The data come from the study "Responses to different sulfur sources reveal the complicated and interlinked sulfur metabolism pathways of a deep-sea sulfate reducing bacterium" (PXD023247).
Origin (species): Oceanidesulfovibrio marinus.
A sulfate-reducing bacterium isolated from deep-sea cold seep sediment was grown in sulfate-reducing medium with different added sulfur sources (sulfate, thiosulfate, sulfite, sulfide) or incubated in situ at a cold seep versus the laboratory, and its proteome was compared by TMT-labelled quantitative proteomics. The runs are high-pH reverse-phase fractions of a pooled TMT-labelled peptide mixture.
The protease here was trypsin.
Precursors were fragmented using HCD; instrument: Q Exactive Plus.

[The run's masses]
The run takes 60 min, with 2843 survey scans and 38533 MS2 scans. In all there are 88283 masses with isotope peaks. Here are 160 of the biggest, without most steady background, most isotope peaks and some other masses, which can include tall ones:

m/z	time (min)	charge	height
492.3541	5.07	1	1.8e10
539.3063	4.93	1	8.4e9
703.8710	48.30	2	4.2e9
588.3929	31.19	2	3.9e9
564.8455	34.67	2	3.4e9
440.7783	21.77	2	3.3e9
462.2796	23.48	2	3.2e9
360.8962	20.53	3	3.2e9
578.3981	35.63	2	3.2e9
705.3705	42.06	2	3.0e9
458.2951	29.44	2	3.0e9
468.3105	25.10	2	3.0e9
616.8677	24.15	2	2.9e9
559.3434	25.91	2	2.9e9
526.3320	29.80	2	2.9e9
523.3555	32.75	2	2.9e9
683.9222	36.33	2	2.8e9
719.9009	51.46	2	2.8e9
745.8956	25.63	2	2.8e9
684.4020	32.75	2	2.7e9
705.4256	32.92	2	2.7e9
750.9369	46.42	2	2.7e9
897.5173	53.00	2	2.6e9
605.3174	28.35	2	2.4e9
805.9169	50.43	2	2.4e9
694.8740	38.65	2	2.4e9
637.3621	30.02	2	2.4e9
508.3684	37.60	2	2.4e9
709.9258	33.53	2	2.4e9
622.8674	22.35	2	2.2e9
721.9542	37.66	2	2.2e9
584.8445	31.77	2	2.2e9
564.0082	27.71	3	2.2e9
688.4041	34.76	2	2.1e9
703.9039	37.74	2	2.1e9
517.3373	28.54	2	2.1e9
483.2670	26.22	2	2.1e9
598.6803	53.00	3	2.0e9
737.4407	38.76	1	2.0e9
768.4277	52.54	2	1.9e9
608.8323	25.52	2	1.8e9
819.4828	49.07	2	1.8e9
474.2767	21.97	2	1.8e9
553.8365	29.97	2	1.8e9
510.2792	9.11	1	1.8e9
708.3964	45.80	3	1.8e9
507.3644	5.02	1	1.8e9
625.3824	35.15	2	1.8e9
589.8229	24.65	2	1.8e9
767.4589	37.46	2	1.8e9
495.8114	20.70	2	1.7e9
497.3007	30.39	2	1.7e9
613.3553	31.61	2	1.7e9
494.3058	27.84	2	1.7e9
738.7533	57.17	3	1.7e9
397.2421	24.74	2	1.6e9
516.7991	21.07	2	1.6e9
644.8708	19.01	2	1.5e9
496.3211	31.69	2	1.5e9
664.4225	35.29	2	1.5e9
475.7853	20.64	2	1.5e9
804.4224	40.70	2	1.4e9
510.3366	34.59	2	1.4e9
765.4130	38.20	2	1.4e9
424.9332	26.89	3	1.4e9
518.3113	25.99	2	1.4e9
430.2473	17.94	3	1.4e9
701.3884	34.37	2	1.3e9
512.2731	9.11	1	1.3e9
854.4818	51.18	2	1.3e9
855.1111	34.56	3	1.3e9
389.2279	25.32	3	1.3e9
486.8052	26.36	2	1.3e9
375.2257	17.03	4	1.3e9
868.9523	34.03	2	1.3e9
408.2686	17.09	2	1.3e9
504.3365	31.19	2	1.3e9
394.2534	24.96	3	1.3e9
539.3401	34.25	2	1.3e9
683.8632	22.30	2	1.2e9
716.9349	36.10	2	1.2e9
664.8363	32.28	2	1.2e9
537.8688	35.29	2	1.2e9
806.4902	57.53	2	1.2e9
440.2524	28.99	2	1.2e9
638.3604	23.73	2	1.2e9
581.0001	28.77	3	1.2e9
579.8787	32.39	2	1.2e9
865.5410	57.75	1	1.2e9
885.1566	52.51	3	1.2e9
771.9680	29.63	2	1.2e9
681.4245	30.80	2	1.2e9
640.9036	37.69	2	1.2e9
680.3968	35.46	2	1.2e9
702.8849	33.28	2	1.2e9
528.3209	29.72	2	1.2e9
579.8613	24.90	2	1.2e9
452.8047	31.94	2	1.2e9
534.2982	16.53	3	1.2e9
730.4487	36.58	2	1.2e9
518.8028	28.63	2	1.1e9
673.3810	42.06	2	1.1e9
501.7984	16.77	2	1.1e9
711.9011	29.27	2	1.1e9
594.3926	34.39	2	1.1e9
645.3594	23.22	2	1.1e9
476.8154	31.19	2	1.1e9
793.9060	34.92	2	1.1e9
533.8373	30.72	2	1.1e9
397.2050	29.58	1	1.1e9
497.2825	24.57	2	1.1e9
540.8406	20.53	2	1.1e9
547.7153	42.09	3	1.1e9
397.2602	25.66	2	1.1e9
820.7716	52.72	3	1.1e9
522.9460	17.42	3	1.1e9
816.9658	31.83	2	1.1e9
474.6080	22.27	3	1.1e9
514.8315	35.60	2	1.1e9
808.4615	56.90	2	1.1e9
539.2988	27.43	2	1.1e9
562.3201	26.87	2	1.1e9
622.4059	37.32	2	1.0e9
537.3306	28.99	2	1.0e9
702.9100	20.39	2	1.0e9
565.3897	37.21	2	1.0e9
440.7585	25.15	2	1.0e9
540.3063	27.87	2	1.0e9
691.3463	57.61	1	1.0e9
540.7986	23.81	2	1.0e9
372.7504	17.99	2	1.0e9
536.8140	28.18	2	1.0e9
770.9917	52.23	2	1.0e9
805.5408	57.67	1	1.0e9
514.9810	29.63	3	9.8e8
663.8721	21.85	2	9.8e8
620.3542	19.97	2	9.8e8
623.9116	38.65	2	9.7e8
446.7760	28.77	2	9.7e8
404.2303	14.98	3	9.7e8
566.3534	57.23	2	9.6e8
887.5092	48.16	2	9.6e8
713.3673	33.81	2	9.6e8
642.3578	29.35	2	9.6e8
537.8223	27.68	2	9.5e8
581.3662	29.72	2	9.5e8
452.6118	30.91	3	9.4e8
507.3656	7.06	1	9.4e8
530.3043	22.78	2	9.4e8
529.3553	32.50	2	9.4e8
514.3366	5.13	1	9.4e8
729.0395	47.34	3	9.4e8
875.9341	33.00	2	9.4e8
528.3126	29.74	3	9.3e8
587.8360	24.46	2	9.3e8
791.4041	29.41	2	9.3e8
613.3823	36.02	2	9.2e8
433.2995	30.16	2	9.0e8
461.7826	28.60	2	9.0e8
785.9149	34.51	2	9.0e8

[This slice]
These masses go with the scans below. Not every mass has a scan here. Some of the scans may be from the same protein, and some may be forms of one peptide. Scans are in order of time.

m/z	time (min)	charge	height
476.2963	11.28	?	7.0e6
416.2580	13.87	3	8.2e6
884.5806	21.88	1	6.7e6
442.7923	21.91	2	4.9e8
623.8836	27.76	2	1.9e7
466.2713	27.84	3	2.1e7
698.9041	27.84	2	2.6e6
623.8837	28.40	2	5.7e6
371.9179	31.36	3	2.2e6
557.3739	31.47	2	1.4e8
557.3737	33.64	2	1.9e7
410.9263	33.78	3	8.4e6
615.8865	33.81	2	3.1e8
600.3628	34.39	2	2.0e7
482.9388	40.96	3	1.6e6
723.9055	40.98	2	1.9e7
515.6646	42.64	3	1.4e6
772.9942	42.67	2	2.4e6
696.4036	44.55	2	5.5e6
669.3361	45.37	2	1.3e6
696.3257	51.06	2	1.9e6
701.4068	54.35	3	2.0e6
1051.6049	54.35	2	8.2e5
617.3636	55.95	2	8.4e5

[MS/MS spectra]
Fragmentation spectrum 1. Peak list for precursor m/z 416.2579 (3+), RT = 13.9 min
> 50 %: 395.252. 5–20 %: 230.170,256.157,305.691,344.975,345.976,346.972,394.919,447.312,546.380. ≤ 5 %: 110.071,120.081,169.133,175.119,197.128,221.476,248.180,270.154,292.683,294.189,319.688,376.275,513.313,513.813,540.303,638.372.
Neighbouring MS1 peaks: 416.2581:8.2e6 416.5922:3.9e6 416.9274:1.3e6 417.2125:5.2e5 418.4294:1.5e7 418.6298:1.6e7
ID: [TMT6plex]-M[Oxidation]IIGPGGK[TMT6plex] (0.90)
Protein: Polyribonucleotide nucleotidyltransferase (pnp, A0ABX6NLN8)
Peak labels: 376.275 y1, 294.189 y4++, 230.170 cleaved tag

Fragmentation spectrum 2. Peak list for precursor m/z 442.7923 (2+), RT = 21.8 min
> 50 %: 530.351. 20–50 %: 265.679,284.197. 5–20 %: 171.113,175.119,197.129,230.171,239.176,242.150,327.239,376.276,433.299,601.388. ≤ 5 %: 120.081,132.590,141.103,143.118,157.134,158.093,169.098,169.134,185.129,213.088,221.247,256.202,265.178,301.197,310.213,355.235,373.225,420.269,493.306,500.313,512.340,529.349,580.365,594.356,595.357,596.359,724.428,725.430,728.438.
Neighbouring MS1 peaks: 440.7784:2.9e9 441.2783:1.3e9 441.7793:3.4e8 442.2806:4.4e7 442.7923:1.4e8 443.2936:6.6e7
ID: LGLAPGK[TMT6plex] (0.98)
Protein: Transporter (DQK91_07560, A0A6P1ZIP5)
Peak labels: 376.276 y1, 433.299 y2, 530.351 y3, 601.388 y4, 301.197 y4++, 171.113 b2, 284.197 b3, 355.235 b4, 512.340 y3-H2O, 143.118 a2, 256.202 a3, 327.239 a4, 141.103 int. AP-CO, 157.134 int. LA-CO, 169.098 int. AP, 185.129 int. LA, 242.150 int. GLA, 230.171 cleaved tag

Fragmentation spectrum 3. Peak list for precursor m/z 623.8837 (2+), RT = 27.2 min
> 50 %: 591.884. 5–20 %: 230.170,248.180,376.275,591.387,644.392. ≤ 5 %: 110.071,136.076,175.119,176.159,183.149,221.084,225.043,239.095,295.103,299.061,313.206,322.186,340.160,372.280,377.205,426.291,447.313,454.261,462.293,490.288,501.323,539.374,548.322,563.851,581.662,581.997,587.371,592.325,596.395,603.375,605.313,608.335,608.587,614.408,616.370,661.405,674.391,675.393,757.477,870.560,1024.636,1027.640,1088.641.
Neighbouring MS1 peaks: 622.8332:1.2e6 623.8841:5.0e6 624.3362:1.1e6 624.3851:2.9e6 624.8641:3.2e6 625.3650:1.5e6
ID: [TMT6plex]-M[Oxidation]IIGPGGK[TMT6plex] (0.99)
Protein: Polyribonucleotide nucleotidyltransferase (pnp, A0ABX6NLN8)
Peak labels: 376.275 y1, 587.371 y4, 644.392 y5, 757.477 y6, 870.560 y7, 377.205 b1, 490.288 b2, 603.375 b3, 426.291 b2-CH4SO, 539.374 b3-CH4SO, 596.395 b4-CH4SO, 462.293 a2, 591.884 parent-CH4SO++, 230.170 cleaved tag

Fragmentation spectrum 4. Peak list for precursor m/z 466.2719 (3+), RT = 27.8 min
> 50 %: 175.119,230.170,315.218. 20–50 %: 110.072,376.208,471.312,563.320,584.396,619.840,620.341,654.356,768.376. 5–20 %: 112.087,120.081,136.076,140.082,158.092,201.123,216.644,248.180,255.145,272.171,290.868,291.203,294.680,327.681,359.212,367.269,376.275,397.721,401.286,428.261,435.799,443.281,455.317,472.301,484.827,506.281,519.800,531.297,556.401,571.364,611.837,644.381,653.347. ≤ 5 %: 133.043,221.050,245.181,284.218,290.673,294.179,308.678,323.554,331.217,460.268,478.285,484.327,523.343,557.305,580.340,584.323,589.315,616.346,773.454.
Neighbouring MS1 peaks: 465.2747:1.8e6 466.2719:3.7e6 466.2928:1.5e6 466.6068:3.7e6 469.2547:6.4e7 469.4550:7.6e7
ID: [TMT6plex]-EFFDK[TMT6plex]PR (0.99)
Protein: histidine kinase (E8L03_08725, A0ABX6NG36)
Peak labels: 175.119 y1, 272.171 y2, 315.218 y3++, 519.800 y6++, 359.212 b1, 506.281 b2, 653.347 b3, 768.376 b4, 563.320 b5++, 158.092 y1-NH3, 255.145 y2-NH3, 331.217 a1, 478.285 a2, 460.268 parent-H2O+++, 455.317 int. K[TMT6plex]P, 112.087 immonium R-NH3, 120.081 immonium F, 230.170 cleaved tag

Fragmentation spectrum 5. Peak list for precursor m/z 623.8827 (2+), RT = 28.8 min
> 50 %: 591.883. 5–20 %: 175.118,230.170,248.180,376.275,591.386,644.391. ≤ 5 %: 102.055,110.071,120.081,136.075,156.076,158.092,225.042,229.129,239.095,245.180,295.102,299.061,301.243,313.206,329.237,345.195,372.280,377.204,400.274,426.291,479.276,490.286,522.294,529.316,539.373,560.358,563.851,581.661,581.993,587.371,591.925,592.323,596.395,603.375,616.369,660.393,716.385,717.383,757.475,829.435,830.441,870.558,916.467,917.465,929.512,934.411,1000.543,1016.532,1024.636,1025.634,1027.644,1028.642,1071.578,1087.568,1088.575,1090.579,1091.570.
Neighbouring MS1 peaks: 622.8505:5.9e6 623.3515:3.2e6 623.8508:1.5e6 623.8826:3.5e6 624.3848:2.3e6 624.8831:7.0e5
Same precursor as scan 3, but 2 min later. Shared peaks include scan 3's b1, b2, b3, y1, y4, y5, y6 and y7.
ID: [TMT6plex]-M[Oxidation]IIGPGGK[TMT6plex] (0.90)
Protein: Polyribonucleotide nucleotidyltransferase (pnp, A0ABX6NLN8)
Peak labels: 376.275 y1, 587.371 y4, 644.391 y5, 757.475 y6, 870.558 y7, 377.204 b1, 490.286 b2, 603.375 b3, 660.393 b4, 426.291 b2-CH4SO, 539.373 b3-CH4SO, 596.395 b4-CH4SO, 591.883 parent-CH4SO++, 230.170 cleaved tag
Probably co-isolated: [TMT6plex]-VAEWGGVAAR, charge 2, m/z 622.85; its peaks: 175.118 y1, 400.274 b2, 529.316 b3, 716.385 y7, 829.435 b6, 916.467 y9

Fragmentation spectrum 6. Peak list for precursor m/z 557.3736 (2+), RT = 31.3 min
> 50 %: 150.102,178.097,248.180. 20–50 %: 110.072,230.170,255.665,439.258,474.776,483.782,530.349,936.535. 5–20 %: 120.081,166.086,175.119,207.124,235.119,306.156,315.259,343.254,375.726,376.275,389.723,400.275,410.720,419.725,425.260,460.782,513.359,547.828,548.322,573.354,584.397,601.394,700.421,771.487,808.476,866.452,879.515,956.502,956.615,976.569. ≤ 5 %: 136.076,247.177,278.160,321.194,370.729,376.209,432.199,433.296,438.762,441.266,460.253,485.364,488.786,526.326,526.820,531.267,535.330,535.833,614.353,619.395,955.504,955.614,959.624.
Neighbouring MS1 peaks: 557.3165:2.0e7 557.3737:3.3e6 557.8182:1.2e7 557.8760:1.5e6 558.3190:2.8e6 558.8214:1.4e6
Against scan 2, the neutral mass is about 229.16 Da heavier. The peaks in common include scan 2's y1, y2 and y3. Shifted by that mass: that scan's b2 to 400.275, b3 to 513.359, b4 to 584.397.
ID: [TMT6plex]-LGLAPGK[TMT6plex] (0.90)
Protein: Transporter (DQK91_07560, A0A6P1ZIP5)
Peak labels: 376.275 y1, 433.296 y2, 530.349 y3, 771.487 y6, 343.254 b1, 400.275 b2, 513.359 b3, 584.397 b4, 315.259 a1, 485.364 a3, 230.170 cleaved tag

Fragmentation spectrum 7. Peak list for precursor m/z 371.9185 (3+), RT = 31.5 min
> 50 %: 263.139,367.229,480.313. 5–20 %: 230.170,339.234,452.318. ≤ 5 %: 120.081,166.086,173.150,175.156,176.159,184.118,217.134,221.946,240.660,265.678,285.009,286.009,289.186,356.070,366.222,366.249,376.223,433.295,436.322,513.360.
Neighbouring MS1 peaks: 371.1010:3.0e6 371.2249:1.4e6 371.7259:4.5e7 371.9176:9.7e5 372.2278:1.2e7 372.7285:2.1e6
ID: [TMT6plex]-LGLAPGK[TMT6plex] (0.90)
Protein: Transporter (DQK91_07560, A0A6P1ZIP5)
Peak labels: 433.295 y2, 265.678 y3++, 513.360 b3, 366.249 parent-NH3+++, 230.170 cleaved tag

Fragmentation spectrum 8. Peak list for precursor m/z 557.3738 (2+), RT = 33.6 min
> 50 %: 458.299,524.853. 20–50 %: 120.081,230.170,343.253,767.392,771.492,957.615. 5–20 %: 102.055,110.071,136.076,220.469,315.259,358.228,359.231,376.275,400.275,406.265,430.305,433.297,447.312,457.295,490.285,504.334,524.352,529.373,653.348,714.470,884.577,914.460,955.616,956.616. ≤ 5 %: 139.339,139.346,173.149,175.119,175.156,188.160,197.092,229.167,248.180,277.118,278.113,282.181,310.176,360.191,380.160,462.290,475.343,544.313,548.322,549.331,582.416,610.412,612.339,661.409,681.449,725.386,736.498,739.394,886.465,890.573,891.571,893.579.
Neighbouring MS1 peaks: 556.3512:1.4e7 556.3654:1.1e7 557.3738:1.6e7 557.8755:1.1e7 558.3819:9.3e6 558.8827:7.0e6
Same precursor as scan 6, but 2 min later. The peaks in common include that scan's b1, b2, y1, y2 and y6.
ID: [TMT6plex]-LGLAPGK[TMT6plex] (0.55); else [TMT6plex]-LGLPAGK[TMT6plex] (0.30)
Protein: Transporter (DQK91_07560, A0A6P1ZIP5), if the peptide is right
Peak labels for the first candidate: 376.275 y1, 433.297 y2, 714.470 y5, 771.492 y6, 343.253 b1, 400.275 b2, 681.449 b5, 315.259 a1, 230.170 cleaved tag

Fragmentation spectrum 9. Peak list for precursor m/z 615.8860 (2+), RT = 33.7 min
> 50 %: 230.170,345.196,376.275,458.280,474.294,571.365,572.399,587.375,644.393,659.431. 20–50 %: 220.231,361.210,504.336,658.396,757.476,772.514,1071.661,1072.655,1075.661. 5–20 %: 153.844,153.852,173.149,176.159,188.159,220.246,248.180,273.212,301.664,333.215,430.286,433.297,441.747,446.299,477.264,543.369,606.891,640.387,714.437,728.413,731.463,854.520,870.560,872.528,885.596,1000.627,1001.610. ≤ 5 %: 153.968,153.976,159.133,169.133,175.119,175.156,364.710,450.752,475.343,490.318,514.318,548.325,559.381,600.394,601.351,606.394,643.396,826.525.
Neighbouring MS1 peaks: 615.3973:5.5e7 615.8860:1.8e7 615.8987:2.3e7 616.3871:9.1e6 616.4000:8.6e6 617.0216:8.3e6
Against scan 5, this peptide measures about 15.99 Da lighter. The peaks in common include scan 5's y1, y6 and y7. Moved by the same mass: scan 5's b1 to 361.210, b2 to 474.294, b3 to 587.375, b4 to 644.393.
ID: [TMT6plex]-MIIGPGGK[TMT6plex] (0.99)
Protein: Polyribonucleotide nucleotidyltransferase (pnp, A0ABX6NLN8)
Peak labels: 376.275 y1, 433.297 y2, 490.318 y3, 757.476 y6, 870.560 y7, 361.210 b1, 474.294 b2, 587.375 b3, 644.393 b4, 333.215 a1, 446.299 a2, 559.381 a3, 230.170 cleaved tag
Probably co-isolated: [TMT6plex]-DIISPVK[TMT6plex], charge 2, m/z 615.40; its peaks: 458.280 b2, 475.343 y2, 571.365 b3, 572.399 y3, 658.396 b4, 659.431 y4, 772.514 y5, 854.520 b6, 885.596 y6

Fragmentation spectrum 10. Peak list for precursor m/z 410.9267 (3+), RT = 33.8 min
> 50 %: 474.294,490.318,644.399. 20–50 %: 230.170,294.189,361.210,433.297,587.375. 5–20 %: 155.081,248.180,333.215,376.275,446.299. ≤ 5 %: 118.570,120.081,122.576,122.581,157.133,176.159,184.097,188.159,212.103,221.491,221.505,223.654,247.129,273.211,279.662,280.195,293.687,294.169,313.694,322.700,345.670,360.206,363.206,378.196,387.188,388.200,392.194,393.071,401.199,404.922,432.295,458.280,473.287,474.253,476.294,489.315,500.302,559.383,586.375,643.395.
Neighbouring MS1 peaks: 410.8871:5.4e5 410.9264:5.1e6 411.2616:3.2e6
Same neutral mass as scan 9, at another charge and at about the same time. The peaks in common include that scan's b1, b2, b3, b4, y1, y2 and y3.
ID: [TMT6plex]-MIIGPGGK[TMT6plex] (0.99)
Protein: Polyribonucleotide nucleotidyltransferase (pnp, A0ABX6NLN8)
Peak labels: 376.275 y1, 433.297 y2, 490.318 y3, 294.189 y4++, 322.700 y5++, 361.210 b1, 474.294 b2, 587.375 b3, 644.399 b4, 473.287 y3-NH3, 333.215 a1, 446.299 a2, 559.383 a3, 404.922 parent-H2O+++, 155.081 int. GP, 212.103 int. GPG, 230.170 cleaved tag

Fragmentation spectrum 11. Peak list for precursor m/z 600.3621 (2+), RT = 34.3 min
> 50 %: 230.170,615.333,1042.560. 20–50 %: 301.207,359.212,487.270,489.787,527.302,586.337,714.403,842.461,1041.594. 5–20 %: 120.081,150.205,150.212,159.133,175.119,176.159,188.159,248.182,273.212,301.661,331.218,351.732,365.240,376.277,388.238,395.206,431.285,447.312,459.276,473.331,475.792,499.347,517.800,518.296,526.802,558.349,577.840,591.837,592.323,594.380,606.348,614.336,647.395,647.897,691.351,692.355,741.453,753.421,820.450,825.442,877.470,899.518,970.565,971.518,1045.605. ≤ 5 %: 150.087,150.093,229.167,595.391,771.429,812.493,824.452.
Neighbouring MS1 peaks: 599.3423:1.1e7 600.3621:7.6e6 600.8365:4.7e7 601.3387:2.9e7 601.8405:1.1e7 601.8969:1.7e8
ID: [TMT6plex]-ASAFFK[TMT6plex]A (0.98)
Protein: Transporter (DQK91_07560, A0A6P1ZIP5)
Peak labels: 447.312 y2, 594.380 y3, 741.453 y4, 812.493 y5, 899.518 y6, 301.207 b1, 388.238 b2, 459.276 b3, 606.348 b4, 753.421 b5, 273.212 a1, 431.285 a3, 120.081 immonium F, 230.170 cleaved tag

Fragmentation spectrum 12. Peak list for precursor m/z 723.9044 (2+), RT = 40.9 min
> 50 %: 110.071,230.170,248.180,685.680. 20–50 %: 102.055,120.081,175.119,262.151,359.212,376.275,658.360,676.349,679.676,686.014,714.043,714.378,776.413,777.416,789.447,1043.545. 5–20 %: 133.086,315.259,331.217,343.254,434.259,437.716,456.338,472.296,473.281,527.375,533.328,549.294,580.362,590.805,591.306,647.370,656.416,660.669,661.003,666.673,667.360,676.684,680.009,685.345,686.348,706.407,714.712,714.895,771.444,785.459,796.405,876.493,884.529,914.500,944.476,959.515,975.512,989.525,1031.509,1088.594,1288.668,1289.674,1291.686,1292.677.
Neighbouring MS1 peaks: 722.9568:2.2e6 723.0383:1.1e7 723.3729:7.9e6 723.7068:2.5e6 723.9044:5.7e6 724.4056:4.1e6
ID: [TMT6plex]-ELADIIATESR (0.99)
Protein: Ribosome-binding factor A (rbfA, A0A6P1ZI43)
Peak labels: 175.119 y1, 262.151 y2, 789.447 y7, 975.512 y9, 1088.594 y10, 359.212 b1, 472.296 b2, 658.360 b4, 771.444 b5, 884.529 b6, 331.217 a1, 714.895 parent-H2O++, 102.055 immonium E, 230.170 cleaved tag
Probably co-isolated: [TMT6plex]-FGVNEVNFSFEGHQVAR, charge 3, m/z 722.70; its peaks: 434.259 b2, 473.281 y4, 533.328 b3, 647.370 b4, 667.360 y6, 776.413 b5, 796.405 y7, 989.525 b7

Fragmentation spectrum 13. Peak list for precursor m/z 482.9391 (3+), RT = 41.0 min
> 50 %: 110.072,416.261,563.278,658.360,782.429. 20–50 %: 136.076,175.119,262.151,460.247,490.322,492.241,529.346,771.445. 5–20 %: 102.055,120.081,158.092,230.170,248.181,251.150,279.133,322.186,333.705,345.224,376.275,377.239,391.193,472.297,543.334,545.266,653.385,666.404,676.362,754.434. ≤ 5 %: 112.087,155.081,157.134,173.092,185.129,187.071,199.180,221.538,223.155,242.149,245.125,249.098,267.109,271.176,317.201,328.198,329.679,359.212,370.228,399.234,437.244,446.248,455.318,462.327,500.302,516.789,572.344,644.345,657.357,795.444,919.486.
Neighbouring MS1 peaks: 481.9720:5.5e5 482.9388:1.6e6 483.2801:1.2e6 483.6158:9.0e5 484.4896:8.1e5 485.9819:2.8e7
Same neutral mass as scan 12, in a different charge state and at about the same time. Shared peaks include scan 12's b1, b2, b4, b5, y1 and y2.
ID: [TMT6plex]-ELADIIATESR (0.99)
Protein: Ribosome-binding factor A (rbfA, A0A6P1ZI43)
Peak labels: 175.119 y1, 262.151 y2, 391.193 y3, 492.241 y4, 563.278 y5, 676.362 y6, 359.212 b1, 472.297 b2, 543.334 b3, 658.360 b4, 771.445 b5, 158.092 y1-NH3, 245.125 y2-NH3, 545.266 y5-H2O, 329.679 y6-H2O++, 102.055 immonium E, 112.087 immonium R-NH3, 230.170 cleaved tag
Probably co-isolated: [TMT6plex]-FLYEHLAGLR, charge 3, m/z 483.28; its peaks: 345.224 y3, 416.261 y4, 490.322 b2, 529.346 y5, 653.385 b3, 666.404 y6, 782.429 b4, 795.444 y7, 919.486 b5

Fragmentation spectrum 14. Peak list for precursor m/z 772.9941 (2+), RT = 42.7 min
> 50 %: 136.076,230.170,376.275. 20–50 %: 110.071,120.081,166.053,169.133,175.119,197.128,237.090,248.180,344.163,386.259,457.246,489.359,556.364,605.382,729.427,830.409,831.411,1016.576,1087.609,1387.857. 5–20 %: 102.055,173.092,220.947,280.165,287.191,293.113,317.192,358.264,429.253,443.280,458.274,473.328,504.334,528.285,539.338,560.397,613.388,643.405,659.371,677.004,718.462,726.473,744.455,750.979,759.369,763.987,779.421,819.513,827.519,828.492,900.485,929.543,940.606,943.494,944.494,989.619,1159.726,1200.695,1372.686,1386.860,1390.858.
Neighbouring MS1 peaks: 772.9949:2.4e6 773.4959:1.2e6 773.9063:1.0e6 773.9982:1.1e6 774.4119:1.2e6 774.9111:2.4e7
ID: [TMT6plex]-GVGLGLTITQK[TMT6plex] (0.99)
Protein: histidine kinase (E8L03_08725, A0ABX6NG36)
Peak labels: 376.275 y1, 504.334 y2, 605.382 y3, 718.462 y4, 819.513 y5, 989.619 y7, 1159.726 y9, 287.191 b1, 386.259 b2, 443.280 b3, 556.364 b4, 613.388 b5, 726.473 b6, 827.519 b7, 940.606 b8, 358.264 a2, 763.987 parent-H2O++, 230.170 cleaved tag

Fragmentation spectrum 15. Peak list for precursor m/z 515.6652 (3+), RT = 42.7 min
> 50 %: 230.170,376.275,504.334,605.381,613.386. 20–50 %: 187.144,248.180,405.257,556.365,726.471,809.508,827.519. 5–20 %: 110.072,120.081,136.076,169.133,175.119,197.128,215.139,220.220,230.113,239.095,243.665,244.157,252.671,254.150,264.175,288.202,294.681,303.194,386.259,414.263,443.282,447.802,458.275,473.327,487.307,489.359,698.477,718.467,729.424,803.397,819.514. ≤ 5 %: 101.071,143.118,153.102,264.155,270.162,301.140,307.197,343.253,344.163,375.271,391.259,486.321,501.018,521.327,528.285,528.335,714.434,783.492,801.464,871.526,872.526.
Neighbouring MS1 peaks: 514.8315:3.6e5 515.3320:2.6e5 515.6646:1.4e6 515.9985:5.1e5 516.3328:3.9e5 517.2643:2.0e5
Same neutral mass as scan 14, at another charge and at about the same time. Shared peaks include that scan's b5, b6, b7, y1, y2, y3, y4 and y5.
ID: [TMT6plex]-GVGLGLTITQK[TMT6plex] (0.99)
Protein: histidine kinase (E8L03_08725, A0ABX6NG36)
Peak labels: 376.275 y1, 504.334 y2, 252.671 y2++, 605.381 y3, 303.194 y3++, 718.467 y4, 819.514 y5, 386.259 b2, 443.282 b3, 556.365 b4, 613.386 b5, 726.471 b6, 827.519 b7, 486.321 y2-H2O, 487.307 y2-NH3, 244.157 y2-NH3++, 294.681 y3-NH3++, 809.508 b7-H2O, 698.477 a6, 187.144 int. LT-CO, 197.128 int. LT-H2O, 215.139 int. LT, 230.113 int. TQ, 101.071 immonium Q, 230.170 cleaved tag

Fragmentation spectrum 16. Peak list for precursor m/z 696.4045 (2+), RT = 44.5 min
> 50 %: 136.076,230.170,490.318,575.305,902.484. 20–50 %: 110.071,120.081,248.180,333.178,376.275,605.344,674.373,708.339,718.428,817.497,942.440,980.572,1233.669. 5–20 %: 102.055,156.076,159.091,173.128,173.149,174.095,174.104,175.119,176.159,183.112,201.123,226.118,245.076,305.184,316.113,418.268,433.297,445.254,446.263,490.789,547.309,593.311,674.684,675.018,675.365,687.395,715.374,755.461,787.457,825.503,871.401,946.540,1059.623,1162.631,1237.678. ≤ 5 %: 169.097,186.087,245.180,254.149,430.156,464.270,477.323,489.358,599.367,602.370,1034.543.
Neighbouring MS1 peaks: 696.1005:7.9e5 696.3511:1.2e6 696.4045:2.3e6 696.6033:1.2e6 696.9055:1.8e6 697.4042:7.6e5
ID: [TMT6plex]-CLEVLDGGK[TMT6plex] (0.99)
Protein: Polyribonucleotide nucleotidyltransferase (pnp, A0ABX6NLN8)
Peak labels: 376.275 y1, 433.297 y2, 490.318 y3, 605.344 y4, 718.428 y5, 817.497 y6, 946.540 y7, 1059.623 y8, 333.178 b1, 446.263 b2, 575.305 b3, 674.373 b4, 787.457 b5, 902.484 b6, 305.184 a1, 418.268 a2, 547.309 a3, 687.395 parent-H2O++, 102.055 immonium E, 230.170 cleaved tag

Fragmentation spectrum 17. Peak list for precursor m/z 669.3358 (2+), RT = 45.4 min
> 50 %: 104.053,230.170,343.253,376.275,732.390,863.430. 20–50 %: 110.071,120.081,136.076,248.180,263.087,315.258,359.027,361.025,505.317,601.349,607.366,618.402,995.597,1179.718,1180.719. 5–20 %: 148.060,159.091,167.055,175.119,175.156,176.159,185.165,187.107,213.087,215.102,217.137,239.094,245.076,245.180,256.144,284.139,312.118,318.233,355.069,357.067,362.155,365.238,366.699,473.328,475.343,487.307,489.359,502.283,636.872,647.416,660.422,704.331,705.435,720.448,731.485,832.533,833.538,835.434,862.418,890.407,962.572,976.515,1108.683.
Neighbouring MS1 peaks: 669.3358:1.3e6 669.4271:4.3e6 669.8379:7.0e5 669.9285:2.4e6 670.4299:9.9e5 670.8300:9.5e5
ID: [TMT6plex]-ASNVMMIVDE (0.99)
Protein: Transporter (DQK91_07560, A0A6P1ZIP5)
Peak labels: 148.060 y1, 263.087 y2, 362.155 y3, 502.283 b3, 601.349 b4, 732.390 b5, 863.430 b6, 976.515 b7, 245.076 y2-H2O, 835.434 a6, 104.053 immonium M, 230.170 cleaved tag
Probably co-isolated: [TMT6plex]-LYTIIEK[TMT6plex], charge 2, m/z 669.43; its peaks: 376.275 y1, 505.317 y2, 607.366 b3, 618.402 y3, 720.448 b4, 731.485 y4, 832.533 y5, 962.572 b6, 995.597 y6

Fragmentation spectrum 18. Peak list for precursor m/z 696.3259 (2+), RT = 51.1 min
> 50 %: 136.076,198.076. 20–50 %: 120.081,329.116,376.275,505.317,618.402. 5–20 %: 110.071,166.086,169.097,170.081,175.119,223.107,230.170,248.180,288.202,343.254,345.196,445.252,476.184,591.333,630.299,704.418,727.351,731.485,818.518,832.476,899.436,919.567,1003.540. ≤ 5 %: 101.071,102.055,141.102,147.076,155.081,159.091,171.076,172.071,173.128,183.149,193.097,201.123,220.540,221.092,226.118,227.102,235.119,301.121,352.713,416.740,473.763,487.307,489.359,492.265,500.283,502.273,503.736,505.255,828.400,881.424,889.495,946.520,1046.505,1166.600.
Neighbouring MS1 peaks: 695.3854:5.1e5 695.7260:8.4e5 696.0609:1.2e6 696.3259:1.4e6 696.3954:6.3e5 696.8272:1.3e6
ID: no confident match

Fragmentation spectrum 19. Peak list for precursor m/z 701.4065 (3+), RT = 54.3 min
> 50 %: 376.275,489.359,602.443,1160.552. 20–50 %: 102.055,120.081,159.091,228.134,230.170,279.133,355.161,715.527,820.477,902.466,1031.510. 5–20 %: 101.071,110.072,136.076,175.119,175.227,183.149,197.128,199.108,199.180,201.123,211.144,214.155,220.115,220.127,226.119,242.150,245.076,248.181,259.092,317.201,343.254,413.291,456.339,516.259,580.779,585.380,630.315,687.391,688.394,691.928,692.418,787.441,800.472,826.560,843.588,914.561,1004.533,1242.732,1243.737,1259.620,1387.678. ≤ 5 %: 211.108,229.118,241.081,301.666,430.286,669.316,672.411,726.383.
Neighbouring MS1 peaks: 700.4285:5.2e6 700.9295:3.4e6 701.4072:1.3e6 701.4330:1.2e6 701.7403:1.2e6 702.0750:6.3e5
ID: [TMT6plex]-LLESDDEEVQILLK[TMT6plex] (0.99)
Protein: histidine kinase (E8L03_08725, A0ABX6NG36)
Peak labels: 376.275 y1, 489.359 y2, 602.443 y3, 715.527 y4, 843.588 y5, 343.254 b1, 456.339 b2, 585.380 b3, 672.411 b4, 787.441 b5, 902.466 b6, 1031.510 b7, 1160.552 b8, 1259.620 b9, 1387.678 b10, 826.560 y5-NH3, 201.123 int. EV-CO, 211.108 int. EV-H2O, 214.155 int. QI-CO, 228.134 int. VQ, 229.118 int. EV, 241.081 int. EE-H2O, 242.150 int. QI, 245.076 int. DE, 259.092 int. EE, 101.071 immonium Q, 102.055 immonium E, 230.170 cleaved tag

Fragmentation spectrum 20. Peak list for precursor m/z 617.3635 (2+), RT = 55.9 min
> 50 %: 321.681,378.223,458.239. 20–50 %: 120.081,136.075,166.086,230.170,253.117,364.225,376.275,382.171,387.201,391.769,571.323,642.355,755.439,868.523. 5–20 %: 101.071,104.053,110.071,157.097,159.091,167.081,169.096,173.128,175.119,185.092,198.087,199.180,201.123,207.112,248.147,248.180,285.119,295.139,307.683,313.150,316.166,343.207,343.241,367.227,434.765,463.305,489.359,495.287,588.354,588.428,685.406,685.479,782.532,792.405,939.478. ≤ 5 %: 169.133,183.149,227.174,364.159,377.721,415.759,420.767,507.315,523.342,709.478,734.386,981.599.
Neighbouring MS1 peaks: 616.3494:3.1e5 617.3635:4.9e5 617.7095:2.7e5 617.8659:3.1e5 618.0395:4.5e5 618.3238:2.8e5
ID: [TMT6plex]-HQFLLLSF (0.99)
Protein: histidine kinase (E8L03_08725, A0ABX6NG36)
Peak labels: 166.086 y1, 253.117 y2, 367.227 b1, 495.287 b2, 642.355 b3, 755.439 b4, 378.223 b4++, 868.523 b5, 434.765 b5++, 981.599 b6, 101.071 immonium Q, 110.071 immonium H, 120.081 immonium F, 230.170 cleaved tag

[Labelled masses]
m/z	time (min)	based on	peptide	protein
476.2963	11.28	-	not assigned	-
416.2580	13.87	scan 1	[TMT6plex]-M[Oxidation]IIGPGGK[TMT6plex]	pnp
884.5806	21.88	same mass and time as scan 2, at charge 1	LGLAPGK[TMT6plex]	Transporter (A0A6P1ZIP5)
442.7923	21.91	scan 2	LGLAPGK[TMT6plex]	Transporter (A0A6P1ZIP5)
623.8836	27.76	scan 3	[TMT6plex]-M[Oxidation]IIGPGGK[TMT6plex]	pnp
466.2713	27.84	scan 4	[TMT6plex]-EFFDK[TMT6plex]PR	histidine kinase (A0ABX6NG36)
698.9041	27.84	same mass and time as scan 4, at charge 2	[TMT6plex]-EFFDK[TMT6plex]PR	histidine kinase (A0ABX6NG36)
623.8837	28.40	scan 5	[TMT6plex]-M[Oxidation]IIGPGGK[TMT6plex]	pnp
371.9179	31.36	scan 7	[TMT6plex]-LGLAPGK[TMT6plex]	Transporter (A0A6P1ZIP5)
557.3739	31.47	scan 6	[TMT6plex]-LGLAPGK[TMT6plex]	Transporter (A0A6P1ZIP5)
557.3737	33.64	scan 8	[TMT6plex]-LGLAPGK[TMT6plex] (uncertain)	Transporter (A0A6P1ZIP5), if the peptide is right
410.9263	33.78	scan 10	[TMT6plex]-MIIGPGGK[TMT6plex]	pnp
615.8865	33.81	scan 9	[TMT6plex]-MIIGPGGK[TMT6plex]	pnp
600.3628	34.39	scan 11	[TMT6plex]-ASAFFK[TMT6plex]A	Transporter (A0A6P1ZIP5)
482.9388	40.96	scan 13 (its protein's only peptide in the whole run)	[TMT6plex]-ELADIIATESR	rbfA (rests on one peptide)
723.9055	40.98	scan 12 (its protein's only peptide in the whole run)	[TMT6plex]-ELADIIATESR	rbfA (rests on one peptide)
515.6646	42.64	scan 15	[TMT6plex]-GVGLGLTITQK[TMT6plex]	histidine kinase (A0ABX6NG36)
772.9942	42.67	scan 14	[TMT6plex]-GVGLGLTITQK[TMT6plex]	histidine kinase (A0ABX6NG36)
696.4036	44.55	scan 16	[TMT6plex]-CLEVLDGGK[TMT6plex]	pnp
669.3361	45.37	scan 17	[TMT6plex]-ASNVMMIVDE	Transporter (A0A6P1ZIP5)
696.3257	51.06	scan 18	not assigned	-
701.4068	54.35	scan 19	[TMT6plex]-LLESDDEEVQILLK[TMT6plex]	histidine kinase (A0ABX6NG36)
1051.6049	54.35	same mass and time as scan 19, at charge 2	[TMT6plex]-LLESDDEEVQILLK[TMT6plex]	histidine kinase (A0ABX6NG36)
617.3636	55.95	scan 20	[TMT6plex]-HQFLLLSF	histidine kinase (A0ABX6NG36)

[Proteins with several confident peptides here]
- Scans 1, 3, 5, 9, 10 and 16: 2 peptides of Polyribonucleotide nucleotidyltransferase (pnp, A0ABX6NLN8). These scans cover residues 573-580 and 682-690 of its 757 residues.
- Scans 2, 6, 7, 11 and 17: 3 peptides of Transporter (DQK91_07560, A0A6P1ZIP5). These scans cover residues 47-53 and 55-70 of its 70 residues. Scan 8 may belong here too.
- Scans 4, 14, 15, 19 and 20: 4 peptides of histidine kinase (E8L03_08725, A0ABX6NG36). These scans cover residues 258-271, 607-614, 1159-1165 and 1448-1458 of its 1629 residues.